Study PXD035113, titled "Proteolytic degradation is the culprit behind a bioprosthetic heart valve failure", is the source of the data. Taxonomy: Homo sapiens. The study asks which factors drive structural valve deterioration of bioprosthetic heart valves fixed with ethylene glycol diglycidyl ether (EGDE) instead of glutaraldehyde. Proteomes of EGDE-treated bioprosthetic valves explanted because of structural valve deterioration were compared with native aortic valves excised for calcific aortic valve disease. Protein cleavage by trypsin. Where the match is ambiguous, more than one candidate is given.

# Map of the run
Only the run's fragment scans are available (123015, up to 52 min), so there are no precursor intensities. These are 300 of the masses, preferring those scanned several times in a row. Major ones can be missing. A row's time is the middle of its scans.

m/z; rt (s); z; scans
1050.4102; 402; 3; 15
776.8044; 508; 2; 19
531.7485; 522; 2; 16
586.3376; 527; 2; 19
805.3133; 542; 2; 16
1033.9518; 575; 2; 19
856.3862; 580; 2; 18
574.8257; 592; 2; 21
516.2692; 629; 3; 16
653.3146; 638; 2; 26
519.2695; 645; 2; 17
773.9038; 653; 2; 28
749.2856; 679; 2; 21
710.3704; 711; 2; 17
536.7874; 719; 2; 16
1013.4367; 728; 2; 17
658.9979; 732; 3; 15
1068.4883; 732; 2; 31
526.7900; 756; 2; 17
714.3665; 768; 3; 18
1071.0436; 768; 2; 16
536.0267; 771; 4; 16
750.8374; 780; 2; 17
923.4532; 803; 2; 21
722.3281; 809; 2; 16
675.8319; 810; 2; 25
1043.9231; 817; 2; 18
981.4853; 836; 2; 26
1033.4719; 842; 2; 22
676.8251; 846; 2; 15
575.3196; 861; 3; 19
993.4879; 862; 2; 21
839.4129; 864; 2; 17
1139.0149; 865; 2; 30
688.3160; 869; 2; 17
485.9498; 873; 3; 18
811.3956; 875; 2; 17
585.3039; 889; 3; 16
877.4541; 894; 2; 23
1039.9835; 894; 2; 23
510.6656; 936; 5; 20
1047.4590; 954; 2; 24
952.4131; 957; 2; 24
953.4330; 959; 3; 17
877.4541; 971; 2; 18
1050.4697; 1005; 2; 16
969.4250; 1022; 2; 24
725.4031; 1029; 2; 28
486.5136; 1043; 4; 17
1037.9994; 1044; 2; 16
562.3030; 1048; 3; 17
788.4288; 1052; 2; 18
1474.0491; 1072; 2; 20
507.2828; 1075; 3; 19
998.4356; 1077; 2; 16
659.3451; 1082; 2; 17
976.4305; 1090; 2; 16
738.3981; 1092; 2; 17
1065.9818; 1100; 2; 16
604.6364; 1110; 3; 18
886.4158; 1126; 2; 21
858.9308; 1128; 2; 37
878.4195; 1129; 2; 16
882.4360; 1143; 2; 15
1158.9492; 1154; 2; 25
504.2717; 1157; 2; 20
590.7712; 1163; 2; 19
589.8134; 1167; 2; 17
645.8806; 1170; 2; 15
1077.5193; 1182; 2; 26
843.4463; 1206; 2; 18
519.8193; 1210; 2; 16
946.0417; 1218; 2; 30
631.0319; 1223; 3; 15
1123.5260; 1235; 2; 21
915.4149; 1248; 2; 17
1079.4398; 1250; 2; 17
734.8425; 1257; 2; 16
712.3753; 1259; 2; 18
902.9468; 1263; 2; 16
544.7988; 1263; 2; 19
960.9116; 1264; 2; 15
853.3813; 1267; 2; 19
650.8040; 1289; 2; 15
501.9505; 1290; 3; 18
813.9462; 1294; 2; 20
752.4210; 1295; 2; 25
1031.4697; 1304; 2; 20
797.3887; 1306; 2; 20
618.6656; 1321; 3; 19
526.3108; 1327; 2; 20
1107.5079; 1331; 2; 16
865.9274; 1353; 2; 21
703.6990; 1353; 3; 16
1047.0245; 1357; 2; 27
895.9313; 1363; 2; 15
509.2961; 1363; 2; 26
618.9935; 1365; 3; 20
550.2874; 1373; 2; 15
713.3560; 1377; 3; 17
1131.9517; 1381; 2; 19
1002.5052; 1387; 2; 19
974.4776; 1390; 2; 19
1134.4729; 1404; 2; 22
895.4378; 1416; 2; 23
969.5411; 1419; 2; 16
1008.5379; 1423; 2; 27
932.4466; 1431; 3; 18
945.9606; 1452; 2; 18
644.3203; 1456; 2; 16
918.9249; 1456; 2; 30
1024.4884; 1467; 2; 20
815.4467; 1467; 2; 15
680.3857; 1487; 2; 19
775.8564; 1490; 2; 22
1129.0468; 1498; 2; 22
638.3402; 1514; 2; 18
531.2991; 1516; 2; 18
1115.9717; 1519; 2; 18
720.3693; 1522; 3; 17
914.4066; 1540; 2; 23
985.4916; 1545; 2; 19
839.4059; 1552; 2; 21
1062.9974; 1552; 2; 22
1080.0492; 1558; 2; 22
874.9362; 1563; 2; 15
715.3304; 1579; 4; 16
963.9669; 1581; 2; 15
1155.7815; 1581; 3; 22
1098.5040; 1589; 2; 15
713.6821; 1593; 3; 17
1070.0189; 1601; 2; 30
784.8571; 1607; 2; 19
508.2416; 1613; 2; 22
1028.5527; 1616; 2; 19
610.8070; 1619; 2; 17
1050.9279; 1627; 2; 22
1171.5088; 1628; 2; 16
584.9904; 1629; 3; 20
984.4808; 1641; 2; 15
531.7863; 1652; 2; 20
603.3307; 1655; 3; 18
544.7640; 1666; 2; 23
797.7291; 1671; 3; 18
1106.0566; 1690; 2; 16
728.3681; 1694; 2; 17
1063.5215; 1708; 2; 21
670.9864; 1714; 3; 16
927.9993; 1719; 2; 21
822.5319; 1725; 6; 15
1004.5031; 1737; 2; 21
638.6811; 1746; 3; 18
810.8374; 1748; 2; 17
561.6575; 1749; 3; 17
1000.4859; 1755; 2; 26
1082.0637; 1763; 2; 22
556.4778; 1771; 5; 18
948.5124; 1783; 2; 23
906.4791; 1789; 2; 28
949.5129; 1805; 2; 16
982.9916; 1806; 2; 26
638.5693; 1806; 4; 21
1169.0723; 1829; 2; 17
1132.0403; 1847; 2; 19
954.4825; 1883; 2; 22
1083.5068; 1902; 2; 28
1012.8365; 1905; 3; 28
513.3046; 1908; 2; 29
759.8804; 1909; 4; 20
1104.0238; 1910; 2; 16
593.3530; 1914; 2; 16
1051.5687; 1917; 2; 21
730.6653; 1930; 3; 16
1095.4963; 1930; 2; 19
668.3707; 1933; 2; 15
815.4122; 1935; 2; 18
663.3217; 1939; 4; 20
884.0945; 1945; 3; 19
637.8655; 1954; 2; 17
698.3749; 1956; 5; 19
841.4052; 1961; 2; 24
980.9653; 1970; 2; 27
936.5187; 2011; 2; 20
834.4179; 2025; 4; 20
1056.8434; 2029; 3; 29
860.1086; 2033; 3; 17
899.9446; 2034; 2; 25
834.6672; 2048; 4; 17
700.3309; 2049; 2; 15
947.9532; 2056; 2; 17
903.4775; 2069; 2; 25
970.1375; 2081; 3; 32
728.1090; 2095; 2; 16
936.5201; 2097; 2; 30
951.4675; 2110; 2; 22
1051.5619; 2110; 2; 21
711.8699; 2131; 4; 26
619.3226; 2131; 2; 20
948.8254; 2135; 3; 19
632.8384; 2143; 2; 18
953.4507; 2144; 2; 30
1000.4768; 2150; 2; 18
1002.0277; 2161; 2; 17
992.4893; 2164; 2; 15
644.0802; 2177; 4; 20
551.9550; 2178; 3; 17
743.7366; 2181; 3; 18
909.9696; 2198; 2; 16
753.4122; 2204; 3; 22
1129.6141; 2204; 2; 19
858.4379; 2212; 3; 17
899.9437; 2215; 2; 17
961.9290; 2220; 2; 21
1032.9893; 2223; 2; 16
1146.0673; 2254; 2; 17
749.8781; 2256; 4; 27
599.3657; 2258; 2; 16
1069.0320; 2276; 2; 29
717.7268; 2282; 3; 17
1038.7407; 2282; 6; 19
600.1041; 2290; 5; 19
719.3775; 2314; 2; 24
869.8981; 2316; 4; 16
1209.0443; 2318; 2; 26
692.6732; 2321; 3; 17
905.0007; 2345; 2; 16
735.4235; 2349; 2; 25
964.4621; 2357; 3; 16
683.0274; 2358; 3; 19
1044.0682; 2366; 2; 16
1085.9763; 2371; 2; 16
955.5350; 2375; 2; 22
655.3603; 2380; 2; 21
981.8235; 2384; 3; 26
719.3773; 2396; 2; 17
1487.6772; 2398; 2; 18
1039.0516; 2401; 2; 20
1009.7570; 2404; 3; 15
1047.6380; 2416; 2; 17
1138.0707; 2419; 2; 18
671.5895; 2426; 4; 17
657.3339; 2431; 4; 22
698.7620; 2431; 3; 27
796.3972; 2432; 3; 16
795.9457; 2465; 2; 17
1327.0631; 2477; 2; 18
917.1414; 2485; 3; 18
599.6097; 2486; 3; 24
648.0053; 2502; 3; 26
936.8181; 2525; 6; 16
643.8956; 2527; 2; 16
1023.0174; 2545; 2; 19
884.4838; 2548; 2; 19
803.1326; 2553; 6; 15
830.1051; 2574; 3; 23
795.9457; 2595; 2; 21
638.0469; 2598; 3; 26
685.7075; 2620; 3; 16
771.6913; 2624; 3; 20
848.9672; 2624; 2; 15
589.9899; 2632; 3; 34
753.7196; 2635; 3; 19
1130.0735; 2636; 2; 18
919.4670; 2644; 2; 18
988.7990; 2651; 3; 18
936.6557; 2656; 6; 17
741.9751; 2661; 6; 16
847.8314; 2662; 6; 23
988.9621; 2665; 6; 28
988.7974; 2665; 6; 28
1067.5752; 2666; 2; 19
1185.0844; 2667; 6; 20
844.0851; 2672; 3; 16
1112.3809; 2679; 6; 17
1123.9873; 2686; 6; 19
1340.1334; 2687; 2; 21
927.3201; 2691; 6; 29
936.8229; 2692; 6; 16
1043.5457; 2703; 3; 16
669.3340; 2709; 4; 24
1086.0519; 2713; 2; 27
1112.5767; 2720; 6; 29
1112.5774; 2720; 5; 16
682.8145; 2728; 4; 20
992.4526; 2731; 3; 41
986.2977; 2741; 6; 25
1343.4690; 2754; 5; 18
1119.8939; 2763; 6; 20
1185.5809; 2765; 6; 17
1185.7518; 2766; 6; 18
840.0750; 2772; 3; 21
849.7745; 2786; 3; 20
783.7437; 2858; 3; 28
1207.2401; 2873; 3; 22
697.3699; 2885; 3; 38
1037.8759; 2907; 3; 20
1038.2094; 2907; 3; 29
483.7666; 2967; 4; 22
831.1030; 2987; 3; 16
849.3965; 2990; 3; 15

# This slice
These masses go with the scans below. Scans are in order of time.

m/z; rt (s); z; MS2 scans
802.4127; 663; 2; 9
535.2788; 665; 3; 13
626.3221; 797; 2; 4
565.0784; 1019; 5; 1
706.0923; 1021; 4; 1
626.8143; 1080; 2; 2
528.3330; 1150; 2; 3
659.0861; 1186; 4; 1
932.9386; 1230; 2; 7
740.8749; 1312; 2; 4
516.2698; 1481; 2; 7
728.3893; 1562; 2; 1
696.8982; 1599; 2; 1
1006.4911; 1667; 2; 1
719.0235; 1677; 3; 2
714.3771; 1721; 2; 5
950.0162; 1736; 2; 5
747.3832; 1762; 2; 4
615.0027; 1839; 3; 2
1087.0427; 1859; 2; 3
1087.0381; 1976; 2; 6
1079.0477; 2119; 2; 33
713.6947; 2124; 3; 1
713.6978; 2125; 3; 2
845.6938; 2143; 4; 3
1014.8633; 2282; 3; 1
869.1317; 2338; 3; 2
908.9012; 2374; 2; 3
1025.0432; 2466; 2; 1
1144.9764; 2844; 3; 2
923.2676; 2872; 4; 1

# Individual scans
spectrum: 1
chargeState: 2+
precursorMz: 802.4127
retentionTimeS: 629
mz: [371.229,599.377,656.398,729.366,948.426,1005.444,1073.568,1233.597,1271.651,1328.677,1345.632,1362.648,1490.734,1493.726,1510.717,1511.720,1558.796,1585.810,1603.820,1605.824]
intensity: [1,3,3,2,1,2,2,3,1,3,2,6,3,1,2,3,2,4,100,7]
Match: LKEC[Carbamidomethyl]C[Carbamidomethyl]EKPLLE[Carbamidomethyl]K [speculative, 30%] or LKEC[Carbamidomethyl]C[Carbamidomethyl]EK[Carbamidomethyl]PLLEK [speculative, 25%] or LKEC[Carbamidomethyl]C[Carbamidomethyl]E[Carbamidomethyl]KPLLEK [speculative, 15%]
The fragments leave the site open.
Fragment matches for the first candidate: b3 (371.229) | y5 (656.398) | b11++ (729.366) | b7 (948.426) | y8 (1073.568) | y9 (1233.597) | b10 (1271.651) | y10 (1362.648) | y11 (1490.734) | p (1603.820)

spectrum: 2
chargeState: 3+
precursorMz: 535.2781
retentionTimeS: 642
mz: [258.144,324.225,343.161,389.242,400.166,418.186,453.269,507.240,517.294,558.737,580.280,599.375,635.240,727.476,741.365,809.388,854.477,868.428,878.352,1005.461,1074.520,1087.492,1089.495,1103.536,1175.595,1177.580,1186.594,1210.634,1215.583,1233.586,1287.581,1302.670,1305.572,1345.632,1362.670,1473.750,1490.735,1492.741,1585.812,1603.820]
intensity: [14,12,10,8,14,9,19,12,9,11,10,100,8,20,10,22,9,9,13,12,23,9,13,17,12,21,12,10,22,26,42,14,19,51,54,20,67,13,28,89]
Match: LKEC[Carbamidomethyl]C[Carbamidomethyl]E[Carbamidomethyl]KPLLEK [speculative, 20%] or LK[Carbamidomethyl]EC[Carbamidomethyl]C[Carbamidomethyl]EKPLLEK [speculative, 5%] or [Carbamidomethyl]-LKEC[Carbamidomethyl]C[Carbamidomethyl]EKPLLEK [speculative, 5%]
The fragments leave the site open.
Fragment matches for the first candidate: y2-H2O (258.144) | y3 (389.242) | internal PLLE (453.269) | y5 (599.375) | y6 (727.476) | b7 (1005.461) | b9 (1215.583) | y9 (1233.586) | y10-NH3 (1345.632) | y11 (1490.735) | p (1603.820)

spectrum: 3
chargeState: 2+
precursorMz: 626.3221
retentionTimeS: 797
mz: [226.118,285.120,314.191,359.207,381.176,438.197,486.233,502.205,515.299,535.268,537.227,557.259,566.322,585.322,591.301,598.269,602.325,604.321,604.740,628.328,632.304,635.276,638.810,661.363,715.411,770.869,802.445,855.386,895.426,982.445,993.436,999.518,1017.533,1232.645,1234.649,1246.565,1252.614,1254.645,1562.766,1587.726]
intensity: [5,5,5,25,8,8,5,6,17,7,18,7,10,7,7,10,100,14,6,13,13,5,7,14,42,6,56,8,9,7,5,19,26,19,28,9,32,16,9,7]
Match: YASQSISGVPSR [firm, 99%]
Fragment matches: y3 (359.207) | y5 (515.299) | b5 (537.227) | y6 (602.325) | b6-H2O (632.304) | y7 (715.411) | y8 (802.445) | y10-H2O (999.518) | y10 (1017.533)

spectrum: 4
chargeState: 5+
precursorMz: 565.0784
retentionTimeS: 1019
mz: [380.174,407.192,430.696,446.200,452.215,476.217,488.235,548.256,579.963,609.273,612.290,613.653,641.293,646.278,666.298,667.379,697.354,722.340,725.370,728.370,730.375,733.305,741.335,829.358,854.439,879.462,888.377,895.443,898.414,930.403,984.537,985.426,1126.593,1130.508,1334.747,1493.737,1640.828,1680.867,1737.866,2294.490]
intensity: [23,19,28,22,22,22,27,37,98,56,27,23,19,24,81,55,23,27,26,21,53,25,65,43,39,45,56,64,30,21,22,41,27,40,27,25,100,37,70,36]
Match: SGQSEDRQPVPGQQMTLKIEGDHGAR [good, 90%]
Fragment matches: y16+++ (579.963) | y6 (612.290) | y13++ (728.370) | y7 (741.335) | b8 (888.377) | b9 (985.426) | y15 (1640.828) | y16 (1737.866)

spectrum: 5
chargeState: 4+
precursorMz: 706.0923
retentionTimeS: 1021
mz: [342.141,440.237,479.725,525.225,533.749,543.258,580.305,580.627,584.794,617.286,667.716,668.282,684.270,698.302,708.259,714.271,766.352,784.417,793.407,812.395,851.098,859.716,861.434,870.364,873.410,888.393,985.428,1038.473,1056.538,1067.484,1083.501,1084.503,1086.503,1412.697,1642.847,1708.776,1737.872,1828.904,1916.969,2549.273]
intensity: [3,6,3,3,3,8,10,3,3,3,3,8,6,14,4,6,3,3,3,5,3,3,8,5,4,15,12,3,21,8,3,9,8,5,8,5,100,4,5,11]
The same neutral mass as scan 4, at another charge and at about the same time. The peaks in common include scan 4's b8, b9 and y16.
Match: SGQSEDRQPVPGQQMTLKIEGDHGAR [tentative, 60%]
Fragment matches: b4-H2O (342.141) | y4 (440.237) | b10-H2O++ (533.749) | y15-NH3++ (812.395) | b8-H2O (870.364) | b8 (888.393) | b9 (985.428) | b10-NH3 (1067.484) | b10 (1084.503) | b16-H2O (1708.776) | y16 (1737.872) | y18-NH3 (1916.969) | y23 (2549.273)

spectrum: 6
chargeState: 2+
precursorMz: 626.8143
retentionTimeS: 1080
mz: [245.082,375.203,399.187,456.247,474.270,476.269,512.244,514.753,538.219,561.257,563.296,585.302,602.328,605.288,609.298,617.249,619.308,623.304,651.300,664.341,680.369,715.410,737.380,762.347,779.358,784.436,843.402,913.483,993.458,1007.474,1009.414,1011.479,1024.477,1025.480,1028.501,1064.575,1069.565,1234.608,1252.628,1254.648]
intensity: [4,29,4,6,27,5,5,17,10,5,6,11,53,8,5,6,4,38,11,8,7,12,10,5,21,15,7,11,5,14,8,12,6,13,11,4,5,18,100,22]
Match: YASQ[Deamidated]SISGVPSR [speculative, 30%]
Fragment matches: b5 (538.219) | y6-NH3 (585.302) | y6 (602.328) | a6 (623.304) | b6 (651.300) | y7 (715.410) | y8-H2O (784.436) | y9-H2O (913.483)

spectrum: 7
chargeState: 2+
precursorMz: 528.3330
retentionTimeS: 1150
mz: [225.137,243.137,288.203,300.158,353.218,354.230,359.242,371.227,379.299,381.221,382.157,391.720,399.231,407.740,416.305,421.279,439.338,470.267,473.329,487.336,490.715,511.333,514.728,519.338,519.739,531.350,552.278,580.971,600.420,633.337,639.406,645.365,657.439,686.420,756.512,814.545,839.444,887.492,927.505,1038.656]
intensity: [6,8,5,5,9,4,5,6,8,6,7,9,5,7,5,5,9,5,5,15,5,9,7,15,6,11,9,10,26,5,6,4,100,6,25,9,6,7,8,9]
Match: ELGVGIALRK [firm, 99%]
Fragment matches: b2 (243.137) | b3 (300.158) | b4-H2O (381.221) | b4 (399.231) | y3 (416.305) | y4 (487.336) | p-H2O++ (519.338) | y5 (600.420) | y6 (657.439) | y7 (756.512)

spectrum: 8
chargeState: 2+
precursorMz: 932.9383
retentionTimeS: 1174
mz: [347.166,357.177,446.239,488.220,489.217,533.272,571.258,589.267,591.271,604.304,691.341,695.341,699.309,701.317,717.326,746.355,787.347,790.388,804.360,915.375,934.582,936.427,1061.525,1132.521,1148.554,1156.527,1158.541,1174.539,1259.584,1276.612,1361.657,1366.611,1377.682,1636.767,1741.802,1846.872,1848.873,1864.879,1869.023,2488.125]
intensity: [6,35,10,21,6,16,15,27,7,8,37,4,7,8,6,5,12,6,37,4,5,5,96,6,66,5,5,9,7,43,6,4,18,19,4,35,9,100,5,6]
Match: DIQMTQSPSSVSASVGDR [firm, 99%]
Fragment matches: y3 (347.166) | b3 (357.177) | y4 (446.239) | b4 (488.220) | internal QMTQ (489.217) | y5 (533.272) | b5-H2O (571.258) | b5 (589.267) | y6 (604.304) | y7 (691.341) | b6-H2O (699.309) | b6 (717.326) | y15-NH3++ (746.355) | b7 (804.360) | y11 (1061.525) | y12 (1148.554) | b11-H2O (1156.527) | b11 (1174.539) | y13-NH3 (1259.584) | y13 (1276.612) | y14 (1377.682) | y16 (1636.767) | p (1864.879)

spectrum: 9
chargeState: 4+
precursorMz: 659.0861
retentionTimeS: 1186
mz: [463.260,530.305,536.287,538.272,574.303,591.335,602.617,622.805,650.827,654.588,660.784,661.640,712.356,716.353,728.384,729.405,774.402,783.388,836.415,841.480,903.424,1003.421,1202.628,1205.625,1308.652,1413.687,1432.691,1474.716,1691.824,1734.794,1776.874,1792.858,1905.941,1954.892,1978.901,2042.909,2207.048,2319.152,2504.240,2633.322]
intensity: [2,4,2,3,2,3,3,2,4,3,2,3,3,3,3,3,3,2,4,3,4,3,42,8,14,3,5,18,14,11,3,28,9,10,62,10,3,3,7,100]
Match: KWIYHLTEGSTDLRTEGRPDMK [good, 90%]
Fragment matches: b7-NH3++ (463.260) | b8++ (536.287) | b4-NH3 (574.303) | b4 (591.335) | y11-NH3++ (650.827) | p-H2O++++ (654.588) | b12++ (716.353) | b5 (728.384) | b6 (841.480) | y10 (1202.628) | b12-H2O (1413.687) | y15 (1691.824) | y16 (1792.858) | y17 (1905.941) | y20 (2319.152) | p (2633.322)

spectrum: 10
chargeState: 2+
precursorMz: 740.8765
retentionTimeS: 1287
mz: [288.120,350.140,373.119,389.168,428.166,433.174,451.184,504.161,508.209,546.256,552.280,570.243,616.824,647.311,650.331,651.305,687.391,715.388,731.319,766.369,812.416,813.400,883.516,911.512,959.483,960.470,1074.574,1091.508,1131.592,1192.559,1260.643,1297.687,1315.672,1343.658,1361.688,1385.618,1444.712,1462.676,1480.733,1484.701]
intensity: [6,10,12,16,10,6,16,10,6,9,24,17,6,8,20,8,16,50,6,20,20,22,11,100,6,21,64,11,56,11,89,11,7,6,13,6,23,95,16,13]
Match: RPALNYPVYGETT [firm, 99%]
Fragment matches: internal GET (288.120) | y4-H2O (389.168) | internal YGET (451.184) | internal PVYGE (546.256) | y5 (570.243) | y6-H2O (651.305) | a6 (687.391) | b6 (715.388) | y7 (766.369) | a8 (883.516) | b8 (911.512) | b9 (1074.574) | b10 (1131.592) | b11 (1260.643) | b12 (1361.688)

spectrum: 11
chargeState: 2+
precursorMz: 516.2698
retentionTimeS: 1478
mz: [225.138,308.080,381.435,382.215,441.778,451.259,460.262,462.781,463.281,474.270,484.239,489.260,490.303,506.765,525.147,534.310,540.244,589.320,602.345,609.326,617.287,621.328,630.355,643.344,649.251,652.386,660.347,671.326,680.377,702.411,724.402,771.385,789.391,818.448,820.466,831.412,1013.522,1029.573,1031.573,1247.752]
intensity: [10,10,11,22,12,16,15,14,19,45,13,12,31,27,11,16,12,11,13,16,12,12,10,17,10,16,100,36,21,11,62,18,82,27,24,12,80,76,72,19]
Match: no reliable match

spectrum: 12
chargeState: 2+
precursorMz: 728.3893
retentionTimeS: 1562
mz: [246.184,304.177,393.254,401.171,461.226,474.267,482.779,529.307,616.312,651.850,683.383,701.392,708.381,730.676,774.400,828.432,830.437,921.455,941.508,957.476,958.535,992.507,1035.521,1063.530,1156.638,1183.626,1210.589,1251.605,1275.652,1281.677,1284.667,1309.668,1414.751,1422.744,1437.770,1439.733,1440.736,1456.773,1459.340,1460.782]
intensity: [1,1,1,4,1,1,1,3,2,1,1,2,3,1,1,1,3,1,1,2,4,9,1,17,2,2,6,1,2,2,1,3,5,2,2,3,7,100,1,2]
Match: FRQPSSAFAAFVK [firm, 99%]
Fragment matches: y2 (246.184) | b2 (304.177) | y3 (393.254) | b8++ (461.226) | b5 (616.312) | b7 (774.400) | b8 (921.455) | b9 (992.507) | b10 (1063.530) | b11 (1210.589) | a12 (1281.677) | b12 (1309.668)

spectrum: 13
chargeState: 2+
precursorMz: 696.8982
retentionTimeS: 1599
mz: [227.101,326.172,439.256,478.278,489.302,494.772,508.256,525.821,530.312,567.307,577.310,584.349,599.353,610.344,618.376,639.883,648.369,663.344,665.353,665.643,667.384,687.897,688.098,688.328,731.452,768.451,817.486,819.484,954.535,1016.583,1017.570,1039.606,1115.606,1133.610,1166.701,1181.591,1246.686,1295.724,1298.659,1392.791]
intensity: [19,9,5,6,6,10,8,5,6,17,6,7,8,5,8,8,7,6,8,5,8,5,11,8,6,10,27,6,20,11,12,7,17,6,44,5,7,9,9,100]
Match: PEVLHSLQTQLK [firm, 99%]
Fragment matches: b2 (227.101) | b3 (326.172) | b4 (439.256) | y4 (489.302) | b10++ (567.307) | y5-H2O (599.353) | y11++ (648.369) | b6 (663.344) | p-H2O++ (687.897) | y7 (817.486) | y8 (954.535) | b10-H2O (1115.606) | b10 (1133.610) | y10 (1166.701) | b11 (1246.686) | y11 (1295.724) | p (1392.791)

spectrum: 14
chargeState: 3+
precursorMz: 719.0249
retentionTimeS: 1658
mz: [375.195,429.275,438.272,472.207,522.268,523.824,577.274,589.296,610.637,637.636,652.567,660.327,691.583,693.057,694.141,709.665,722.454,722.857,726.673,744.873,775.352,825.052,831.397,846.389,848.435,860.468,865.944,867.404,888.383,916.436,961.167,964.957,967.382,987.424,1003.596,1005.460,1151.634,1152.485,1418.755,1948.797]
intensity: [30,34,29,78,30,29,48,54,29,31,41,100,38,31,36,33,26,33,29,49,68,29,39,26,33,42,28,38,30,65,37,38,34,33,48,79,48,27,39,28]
Match: ILLQGT[Dehydrated]PVAQM[Oxidation]TEDAVDAER [speculative, 35%]
Fragment matches: y3 (375.195) | y4-H2O (472.207) | y5 (589.296) | y6 (660.327) | y7 (775.352) | y18++ (964.957) | y9-H2O (987.424) | b10 (1003.596) | y9 (1005.460) | y10 (1152.485)

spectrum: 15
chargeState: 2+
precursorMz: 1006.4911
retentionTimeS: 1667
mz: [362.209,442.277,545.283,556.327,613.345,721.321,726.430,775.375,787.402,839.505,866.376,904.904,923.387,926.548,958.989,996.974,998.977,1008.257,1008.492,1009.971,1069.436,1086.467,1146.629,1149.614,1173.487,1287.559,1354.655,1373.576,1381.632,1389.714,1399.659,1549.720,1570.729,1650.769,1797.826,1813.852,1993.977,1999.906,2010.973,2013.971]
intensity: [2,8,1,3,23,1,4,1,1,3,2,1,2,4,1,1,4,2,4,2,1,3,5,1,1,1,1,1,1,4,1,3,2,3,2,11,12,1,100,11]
Match: VVYTC[Carbamidomethyl]NEGYSLIGNPVAR [good, 90%]
Fragment matches: b3 (362.209) | y4 (442.277) | y5 (556.327) | y6 (613.345) | y7 (726.430) | y14++ (775.375) | y8 (839.505) | b7 (866.376) | b8 (923.387) | y9 (926.548) | b9-NH3 (1069.436) | b9 (1086.467) | y11 (1146.629) | b10 (1173.487) | b12-H2O (1381.632) | y13 (1389.714) | b12 (1399.659) | y14 (1549.720) | b14 (1570.729) | y15 (1650.769) | y16 (1813.852)

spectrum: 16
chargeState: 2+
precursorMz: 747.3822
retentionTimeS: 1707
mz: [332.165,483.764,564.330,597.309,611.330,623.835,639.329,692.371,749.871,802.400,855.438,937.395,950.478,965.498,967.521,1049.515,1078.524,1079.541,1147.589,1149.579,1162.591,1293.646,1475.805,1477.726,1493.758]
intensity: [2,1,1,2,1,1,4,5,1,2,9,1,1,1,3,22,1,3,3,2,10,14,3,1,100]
Match: SLMLH[Carbamidomethyl]YEFLQR [good, 90%]
Fragment matches: b3 (332.165) | b5 (639.329) | y5 (692.371) | b6 (802.400) | y6 (855.438) | y7 (1049.515) | b8 (1078.524) | y8 (1162.591) | y9 (1293.646) | p (1493.758)

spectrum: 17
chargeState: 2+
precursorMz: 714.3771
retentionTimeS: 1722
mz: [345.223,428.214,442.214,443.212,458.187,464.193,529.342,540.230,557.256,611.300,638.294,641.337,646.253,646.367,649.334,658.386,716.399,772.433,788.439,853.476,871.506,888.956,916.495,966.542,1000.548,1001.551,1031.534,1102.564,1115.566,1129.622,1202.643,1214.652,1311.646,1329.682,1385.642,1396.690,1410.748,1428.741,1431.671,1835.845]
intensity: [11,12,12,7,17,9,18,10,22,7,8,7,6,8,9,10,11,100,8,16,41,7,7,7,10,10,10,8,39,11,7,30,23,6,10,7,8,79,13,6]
Match: VNVDEVGGEALGRL [firm, 99%]
Fragment matches: y3 (345.223) | b4 (428.214) | internal VDEV (443.212) | internal NVDE (458.187) | y5 (529.342) | b5-NH3 (540.230) | b5 (557.256) | y6 (658.386) | y8 (772.433) | y9-H2O (853.476) | y9 (871.506) | y10 (1000.548) | y10 isotope (1001.551) | y11 (1115.566) | y12 (1214.652) | y13-NH3 (1311.646)

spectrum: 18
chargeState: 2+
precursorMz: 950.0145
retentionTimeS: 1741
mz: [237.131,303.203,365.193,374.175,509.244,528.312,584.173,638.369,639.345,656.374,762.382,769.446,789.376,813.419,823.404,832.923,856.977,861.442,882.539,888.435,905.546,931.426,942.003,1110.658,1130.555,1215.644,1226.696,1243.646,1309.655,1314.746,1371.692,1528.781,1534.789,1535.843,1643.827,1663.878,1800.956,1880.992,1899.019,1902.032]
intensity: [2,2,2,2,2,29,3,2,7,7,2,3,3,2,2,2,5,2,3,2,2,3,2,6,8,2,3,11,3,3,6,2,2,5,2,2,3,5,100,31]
Match: [Carbamidomethyl]-WLVISLLEDEQLEVR [speculative, 35%]
Fragment matches: y8++ (509.244) | b5-H2O (638.369) | b5 (656.374) | b6 (769.446) | b7 (882.539) | y7 (888.435) | y9 (1130.555) | y10 (1243.646) | p (1899.019)

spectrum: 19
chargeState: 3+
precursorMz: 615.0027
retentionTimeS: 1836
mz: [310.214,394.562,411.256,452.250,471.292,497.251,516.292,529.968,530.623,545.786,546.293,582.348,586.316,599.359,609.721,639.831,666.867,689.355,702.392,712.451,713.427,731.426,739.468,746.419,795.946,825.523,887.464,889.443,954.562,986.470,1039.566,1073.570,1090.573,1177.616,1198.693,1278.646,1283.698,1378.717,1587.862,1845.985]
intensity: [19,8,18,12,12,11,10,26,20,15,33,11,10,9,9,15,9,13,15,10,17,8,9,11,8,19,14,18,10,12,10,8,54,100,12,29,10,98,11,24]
Match: VHQYFNVELIQPGAVK at M+1 [speculative, 30%] or WLVISLLEDEQLEVR[Deamidated] [speculative, 30%] or WLVISLLEDEQ[Deamidated]LEVR [speculative, 10%]
Fragment matches for the first candidate: y5 (471.292) | y6 (599.359) | y8 (825.523) | y9 (954.562) | y14-H2O (1587.862)

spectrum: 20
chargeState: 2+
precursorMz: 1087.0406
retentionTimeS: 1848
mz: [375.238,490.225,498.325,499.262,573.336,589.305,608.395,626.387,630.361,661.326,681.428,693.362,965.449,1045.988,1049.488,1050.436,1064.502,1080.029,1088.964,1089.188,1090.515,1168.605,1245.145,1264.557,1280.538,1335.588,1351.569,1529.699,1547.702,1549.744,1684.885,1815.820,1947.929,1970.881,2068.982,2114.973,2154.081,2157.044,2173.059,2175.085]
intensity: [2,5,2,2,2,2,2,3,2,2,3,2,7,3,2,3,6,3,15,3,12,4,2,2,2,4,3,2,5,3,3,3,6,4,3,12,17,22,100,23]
Match: ILLQGTPVAQM[Oxidation]TEDAVDAER [speculative, 30%] or ILLQGTP[Oxidation]VAQMTEDAVDAER [speculative, 5%]
The fragments leave the site open.
Fragment matches for the first candidate: y4 (490.225) | b6 (626.387) | y18-NH3++ (965.449) | y11 (1280.538) | y12 (1351.569) | y14-H2O (1529.699) | y14 (1547.702) | y17-H2O (1815.820)

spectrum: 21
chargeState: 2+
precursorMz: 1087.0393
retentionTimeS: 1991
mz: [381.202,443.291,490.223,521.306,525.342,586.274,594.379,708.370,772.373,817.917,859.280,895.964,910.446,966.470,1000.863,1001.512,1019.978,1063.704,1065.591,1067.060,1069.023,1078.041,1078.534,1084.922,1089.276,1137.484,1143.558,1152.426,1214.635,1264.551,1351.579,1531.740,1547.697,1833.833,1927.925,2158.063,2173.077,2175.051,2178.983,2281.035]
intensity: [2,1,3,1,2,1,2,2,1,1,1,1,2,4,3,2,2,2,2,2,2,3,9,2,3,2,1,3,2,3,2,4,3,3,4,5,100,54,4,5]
Match: ILLQGTPVAQM[Oxidation]TEDAVDAER [speculative, 30%] or ILLQGTPVAQM[Oxidation]TEDAIDGER [speculative, 10%]
Fragment matches for the first candidate: y4 (490.223) | b5 (525.342) | p-H2O++ (1078.041) | p-NH3++ (1078.534) | y12 (1351.579) | y14 (1547.697) | y17 (1833.833) | p (2173.077)

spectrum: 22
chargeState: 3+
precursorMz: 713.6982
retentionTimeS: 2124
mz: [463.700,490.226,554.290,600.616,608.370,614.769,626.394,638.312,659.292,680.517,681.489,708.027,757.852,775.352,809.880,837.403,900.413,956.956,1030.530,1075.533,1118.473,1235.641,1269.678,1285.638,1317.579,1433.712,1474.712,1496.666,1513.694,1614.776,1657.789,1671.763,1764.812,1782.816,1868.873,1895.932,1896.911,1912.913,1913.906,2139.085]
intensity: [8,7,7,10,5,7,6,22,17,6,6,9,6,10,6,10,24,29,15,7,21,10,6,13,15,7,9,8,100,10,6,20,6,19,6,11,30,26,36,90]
Match: ILLQGTPVAQMT[Dehydrated]EDAVDAER [speculative, 25%] or ILLQGTPVAQMTE[Dehydrated]DAVDAER [speculative, 15%]
The fragments leave the site open.
Fragment matches for the first candidate: y4 (490.226) | y17+++ (600.616) | b6-H2O (608.370) | y11-H2O++ (614.769) | b6 (626.394) | y12++ (659.292) | p-NH3+++ (708.027) | y7 (775.352) | y17++ (900.413) | y18++ (956.956) | y10 (1118.473) | y12 (1317.579) | y14-NH3 (1496.666) | y14 (1513.694) | y16 (1671.763) | y17-NH3 (1782.816) | y18 (1912.913) | y18 isotope (1913.906) | p (2139.085)

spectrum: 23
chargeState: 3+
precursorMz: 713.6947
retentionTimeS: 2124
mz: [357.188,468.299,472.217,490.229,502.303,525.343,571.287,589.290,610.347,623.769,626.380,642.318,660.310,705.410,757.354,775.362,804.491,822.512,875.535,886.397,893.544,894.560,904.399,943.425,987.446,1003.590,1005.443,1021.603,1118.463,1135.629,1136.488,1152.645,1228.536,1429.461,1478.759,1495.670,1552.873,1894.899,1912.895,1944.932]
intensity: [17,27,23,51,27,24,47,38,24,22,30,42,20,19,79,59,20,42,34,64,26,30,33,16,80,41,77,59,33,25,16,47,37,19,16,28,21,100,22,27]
Match: not identified

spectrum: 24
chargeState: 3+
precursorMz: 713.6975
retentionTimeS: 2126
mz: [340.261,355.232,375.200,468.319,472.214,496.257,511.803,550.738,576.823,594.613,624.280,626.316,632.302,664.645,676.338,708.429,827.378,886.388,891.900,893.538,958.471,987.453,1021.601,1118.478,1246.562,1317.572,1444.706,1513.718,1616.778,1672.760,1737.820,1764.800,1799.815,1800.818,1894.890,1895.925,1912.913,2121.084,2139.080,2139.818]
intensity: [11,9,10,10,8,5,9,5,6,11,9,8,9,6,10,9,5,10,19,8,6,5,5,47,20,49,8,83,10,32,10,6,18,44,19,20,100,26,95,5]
Match: ILLQGTPVAQMTEDAVD[Dehydrated]AER [tentative, 60%] or ILLQGTPVAQMTE[Dehydrated]DAVDAER [speculative, 10%] or ILLQGTPVAQMTED[Dehydrated]AVDAER [speculative, 10%] or ILLQGTPVAQMT[Dehydrated]EDAVDAER [speculative, 5%]
The fragments leave the site open.
Fragment matches for the first candidate: b3 (340.261) | internal LLQ (355.232) | y3 (375.200) | b4 (468.319) | y4 (472.214) | y10-H2O++ (550.738) | y16-H2O++ (827.378) | y8 (886.388) | y17-NH3++ (891.900) | b9 (893.538) | y9 (987.453) | b10 (1021.601) | y10 (1118.478) | y12 (1317.572) | y14 (1513.718) | y17 (1799.815) | y18-H2O (1894.890) | y18 (1912.913) | p (2139.080)

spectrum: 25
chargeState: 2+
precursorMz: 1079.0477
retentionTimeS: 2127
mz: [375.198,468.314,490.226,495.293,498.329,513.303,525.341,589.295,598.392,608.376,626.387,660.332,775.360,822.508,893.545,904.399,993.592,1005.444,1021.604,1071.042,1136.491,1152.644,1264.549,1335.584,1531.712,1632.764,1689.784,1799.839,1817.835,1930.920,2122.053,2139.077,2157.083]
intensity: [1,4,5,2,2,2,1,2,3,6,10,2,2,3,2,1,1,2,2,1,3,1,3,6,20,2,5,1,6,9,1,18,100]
Match: ILLQGTPVAQMTEDAVDAER [firm, 99%]
Fragment matches: y3 (375.198) | b4 (468.314) | y4 (490.226) | b5 (525.341) | y5 (589.295) | a6 (598.392) | b6-H2O (608.376) | b6 (626.387) | y6 (660.332) | y7 (775.360) | b8 (822.508) | b9 (893.545) | y8 (904.399) | y9 (1005.444) | b10 (1021.604) | y10 (1136.491) | b11 (1152.644) | y11 (1264.549) | y12 (1335.584) | y14 (1531.712) | y15 (1632.764) | y16 (1689.784) | y17-H2O (1799.839) | y17 (1817.835) | y18 (1930.920) | p (2157.083)

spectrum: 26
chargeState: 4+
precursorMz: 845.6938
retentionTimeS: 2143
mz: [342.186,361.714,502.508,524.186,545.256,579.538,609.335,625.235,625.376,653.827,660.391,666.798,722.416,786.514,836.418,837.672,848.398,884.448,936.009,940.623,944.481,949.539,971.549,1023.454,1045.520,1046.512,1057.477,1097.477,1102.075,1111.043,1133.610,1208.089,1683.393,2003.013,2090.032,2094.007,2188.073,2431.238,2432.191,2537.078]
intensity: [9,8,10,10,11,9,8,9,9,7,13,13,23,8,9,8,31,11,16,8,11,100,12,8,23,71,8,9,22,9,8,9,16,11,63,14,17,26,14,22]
Match: VPNQGIIINPMLSDETNIC[Carbamidomethyl]NGKPVDGLTTLR [good, 90%]
Fragment matches: internal PML (342.186) | b6 (609.335) | y6 (660.391) | b7 (722.416) | y17++ (944.481) | b9 (949.539) | y9 (971.549) | y19++ (1045.520) | y20++ (1102.075) | y18 (2003.013) | y19 (2090.032) | y22 (2431.238)

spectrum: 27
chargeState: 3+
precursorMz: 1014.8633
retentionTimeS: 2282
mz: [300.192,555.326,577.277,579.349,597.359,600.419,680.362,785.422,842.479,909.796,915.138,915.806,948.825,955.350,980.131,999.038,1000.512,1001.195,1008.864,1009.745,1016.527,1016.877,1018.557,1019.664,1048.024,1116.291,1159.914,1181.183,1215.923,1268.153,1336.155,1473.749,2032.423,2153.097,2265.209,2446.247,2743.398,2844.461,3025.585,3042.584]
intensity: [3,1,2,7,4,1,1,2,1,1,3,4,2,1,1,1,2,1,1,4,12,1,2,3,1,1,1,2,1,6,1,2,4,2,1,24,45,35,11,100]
Match: VVTPLSPPTNLHLEANPDTGVLTVSWER [good, 90%]
Fragment matches: b3 (300.192) | y4 (577.277) | b6-H2O (579.349) | b6 (597.359) | y12++ (680.362) | b15++ (785.422) | y25+++ (915.138) | y26+++ (948.825) | b19++ (999.038) | p-H2O+++ (1008.864) | b25-H2O++ (1268.153) | y13 (1473.749) | b21 (2153.097) | y22 (2446.247) | y25 (2743.398) | y26 (2844.461) | p (3042.584)

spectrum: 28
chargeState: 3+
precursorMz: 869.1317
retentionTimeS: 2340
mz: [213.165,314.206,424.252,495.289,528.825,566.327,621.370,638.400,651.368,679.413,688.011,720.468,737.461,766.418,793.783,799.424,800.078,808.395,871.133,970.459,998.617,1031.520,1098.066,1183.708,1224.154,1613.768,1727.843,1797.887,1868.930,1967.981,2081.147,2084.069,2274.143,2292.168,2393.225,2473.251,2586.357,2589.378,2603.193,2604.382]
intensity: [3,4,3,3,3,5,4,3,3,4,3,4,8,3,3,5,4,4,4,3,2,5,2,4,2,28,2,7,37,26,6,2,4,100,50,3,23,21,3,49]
Match: VLTPNLVAALPPSTHGAGWQLFC[Carbamidomethyl]R [good, 90%]
Fragment matches: b3 (314.206) | internal PNLVAA (566.327) | b6-NH3 (621.370) | b7 (737.461) | y20++ (1098.066) | y14 (1613.768) | y16 (1797.887) | y17 (1868.930) | y18 (1967.981) | y21-H2O (2274.143) | y21 (2292.168) | y22 (2393.225)

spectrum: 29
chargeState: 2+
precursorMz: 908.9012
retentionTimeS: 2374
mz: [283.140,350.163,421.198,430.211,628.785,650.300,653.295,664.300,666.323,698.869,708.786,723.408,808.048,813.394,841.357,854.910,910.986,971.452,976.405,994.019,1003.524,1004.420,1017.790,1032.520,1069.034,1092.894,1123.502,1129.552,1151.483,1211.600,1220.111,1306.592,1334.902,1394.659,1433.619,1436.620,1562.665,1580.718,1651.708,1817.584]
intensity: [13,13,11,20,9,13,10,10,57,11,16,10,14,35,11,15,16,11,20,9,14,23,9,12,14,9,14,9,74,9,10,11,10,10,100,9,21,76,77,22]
Match: AGEDPHSFYFPGQFAF [good, 90%]
Fragment matches: internal PGQ (283.140) | internal FPGQ (430.211) | y6 (666.323) | b13-NH3++ (708.786) | y7 (813.394) | b8 (841.357) | b9 (1004.420) | b10 (1151.483) | b13 (1433.619) | b14-H2O (1562.665) | b15 (1651.708)

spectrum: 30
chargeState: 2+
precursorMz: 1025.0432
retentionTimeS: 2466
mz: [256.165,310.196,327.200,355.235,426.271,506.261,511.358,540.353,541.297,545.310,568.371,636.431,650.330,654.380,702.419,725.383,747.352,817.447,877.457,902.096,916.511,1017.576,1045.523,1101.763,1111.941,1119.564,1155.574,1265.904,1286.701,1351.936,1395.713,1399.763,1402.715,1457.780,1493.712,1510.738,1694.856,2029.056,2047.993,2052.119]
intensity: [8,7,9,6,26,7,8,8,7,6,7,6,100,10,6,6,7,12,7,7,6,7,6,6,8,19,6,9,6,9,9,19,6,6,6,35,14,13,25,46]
Match: AALVAIDYINQNLPWGYK [firm, 99%]
Fragment matches: b3 (256.165) | b4 (355.235) | b5 (426.271) | y5 (650.330) | b7 (654.380) | y12-NH3++ (747.352) | b8 (817.447) | y7 (877.457) | y9 (1119.564) | y11 (1395.713) | b13 (1399.763) | y12-NH3 (1493.712) | y12 (1510.738) | y14 (1694.856)

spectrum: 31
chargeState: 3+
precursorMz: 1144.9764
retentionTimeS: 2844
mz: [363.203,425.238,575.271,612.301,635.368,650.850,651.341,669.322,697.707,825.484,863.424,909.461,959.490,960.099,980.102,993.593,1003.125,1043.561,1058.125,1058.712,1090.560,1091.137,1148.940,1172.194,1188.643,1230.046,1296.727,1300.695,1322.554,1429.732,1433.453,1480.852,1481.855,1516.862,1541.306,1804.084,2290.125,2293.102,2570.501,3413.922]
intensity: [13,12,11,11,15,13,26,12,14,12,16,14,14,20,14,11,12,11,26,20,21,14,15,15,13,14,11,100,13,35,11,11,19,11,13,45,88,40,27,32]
Match: TLADLTLLDSPIKVPLLLSEPINIIDALEM[Oxidation]R [good, 90%]
Fragment matches: y11++ (650.850) | y7 (863.424) | y8-NH3 (959.490) | b19-H2O++ (993.593) | b10 (1043.561) | b20-H2O++ (1058.125) | y9 (1090.560) | b22++ (1172.194) | y23++ (1296.727) | y11 (1300.695) | y12 (1429.732) | b14 (1480.852) | b14 isotope (1481.855) | y27++ (1516.862) | b17 (1804.084) | b24 (2570.501)

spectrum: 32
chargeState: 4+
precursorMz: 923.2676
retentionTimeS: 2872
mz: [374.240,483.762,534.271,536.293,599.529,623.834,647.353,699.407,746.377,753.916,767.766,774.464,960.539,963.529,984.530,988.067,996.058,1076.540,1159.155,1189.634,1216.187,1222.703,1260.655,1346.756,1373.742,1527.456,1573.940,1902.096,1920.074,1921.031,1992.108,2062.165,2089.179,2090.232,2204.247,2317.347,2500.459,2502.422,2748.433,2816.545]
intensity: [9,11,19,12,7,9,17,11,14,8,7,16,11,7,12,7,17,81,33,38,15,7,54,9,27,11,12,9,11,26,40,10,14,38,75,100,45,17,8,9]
Match: RAPSTWLTAYVVKVFSLAVNLIAIDSQVLC[Carbamidomethyl]GAVK [good, 90%]
Fragment matches: y4 (374.240) | b9-H2O++ (483.762) | y5 (534.271) | b11++ (623.834) | y6 (647.353) | b17++ (960.539) | b9 (984.530) | b18++ (996.058) | y10 (1076.540) | b21++ (1159.155) | y11 (1189.634) | y23++ (1222.703) | y12 (1260.655) | y13 (1373.742) | b17 (1920.074) | b20 (2204.247) | b26 (2816.545)

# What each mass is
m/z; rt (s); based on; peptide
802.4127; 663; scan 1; LKEC[Carbamidomethyl]C[Carbamidomethyl]EKPLLE[Carbamidomethyl]K (only a guess)
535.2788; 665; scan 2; LKEC[Carbamidomethyl]C[Carbamidomethyl]E[Carbamidomethyl]KPLLEK (only a guess)
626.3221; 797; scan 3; YASQSISGVPSR
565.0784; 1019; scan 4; SGQSEDRQPVPGQQMTLKIEGDHGAR
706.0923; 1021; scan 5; SGQSEDRQPVPGQQMTLKIEGDHGAR (uncertain)
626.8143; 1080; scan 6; YASQ[Deamidated]SISGVPSR (only a guess)
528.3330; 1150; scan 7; ELGVGIALRK
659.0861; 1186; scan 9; KWIYHLTEGSTDLRTEGRPDMK
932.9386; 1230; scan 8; DIQMTQSPSSVSASVGDR
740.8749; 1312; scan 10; RPALNYPVYGETT
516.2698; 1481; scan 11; unknown
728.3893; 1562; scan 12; FRQPSSAFAAFVK
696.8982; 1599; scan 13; PEVLHSLQTQLK
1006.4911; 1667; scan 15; VVYTC[Carbamidomethyl]NEGYSLIGNPVAR
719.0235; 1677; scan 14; ILLQGT[Dehydrated]PVAQM[Oxidation]TEDAVDAER (only a guess)
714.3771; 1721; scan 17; VNVDEVGGEALGRL
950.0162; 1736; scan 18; [Carbamidomethyl]-WLVISLLEDEQLEVR (only a guess)
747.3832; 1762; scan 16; SLMLH[Carbamidomethyl]YEFLQR
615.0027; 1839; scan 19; VHQYFNVELIQPGAVK at M+1 (only a guess)
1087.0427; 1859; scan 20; ILLQGTPVAQM[Oxidation]TEDAVDAER (only a guess)
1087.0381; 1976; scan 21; ILLQGTPVAQM[Oxidation]TEDAVDAER (only a guess)
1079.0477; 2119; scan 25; ILLQGTPVAQMTEDAVDAER
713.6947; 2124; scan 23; unknown
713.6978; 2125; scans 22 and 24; ILLQGTPVAQMTEDAVD[Dehydrated]AER (site uncertain)
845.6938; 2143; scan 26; VPNQGIIINPMLSDETNIC[Carbamidomethyl]NGKPVDGLTTLR
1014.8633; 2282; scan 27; VVTPLSPPTNLHLEANPDTGVLTVSWER
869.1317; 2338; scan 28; VLTPNLVAALPPSTHGAGWQLFC[Carbamidomethyl]R
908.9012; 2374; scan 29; AGEDPHSFYFPGQFAF
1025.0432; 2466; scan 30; AALVAIDYINQNLPWGYK
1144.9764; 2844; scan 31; TLADLTLLDSPIKVPLLLSEPINIIDALEM[Oxidation]R
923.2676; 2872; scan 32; RAPSTWLTAYVVKVFSLAVNLIAIDSQVLC[Carbamidomethyl]GAVK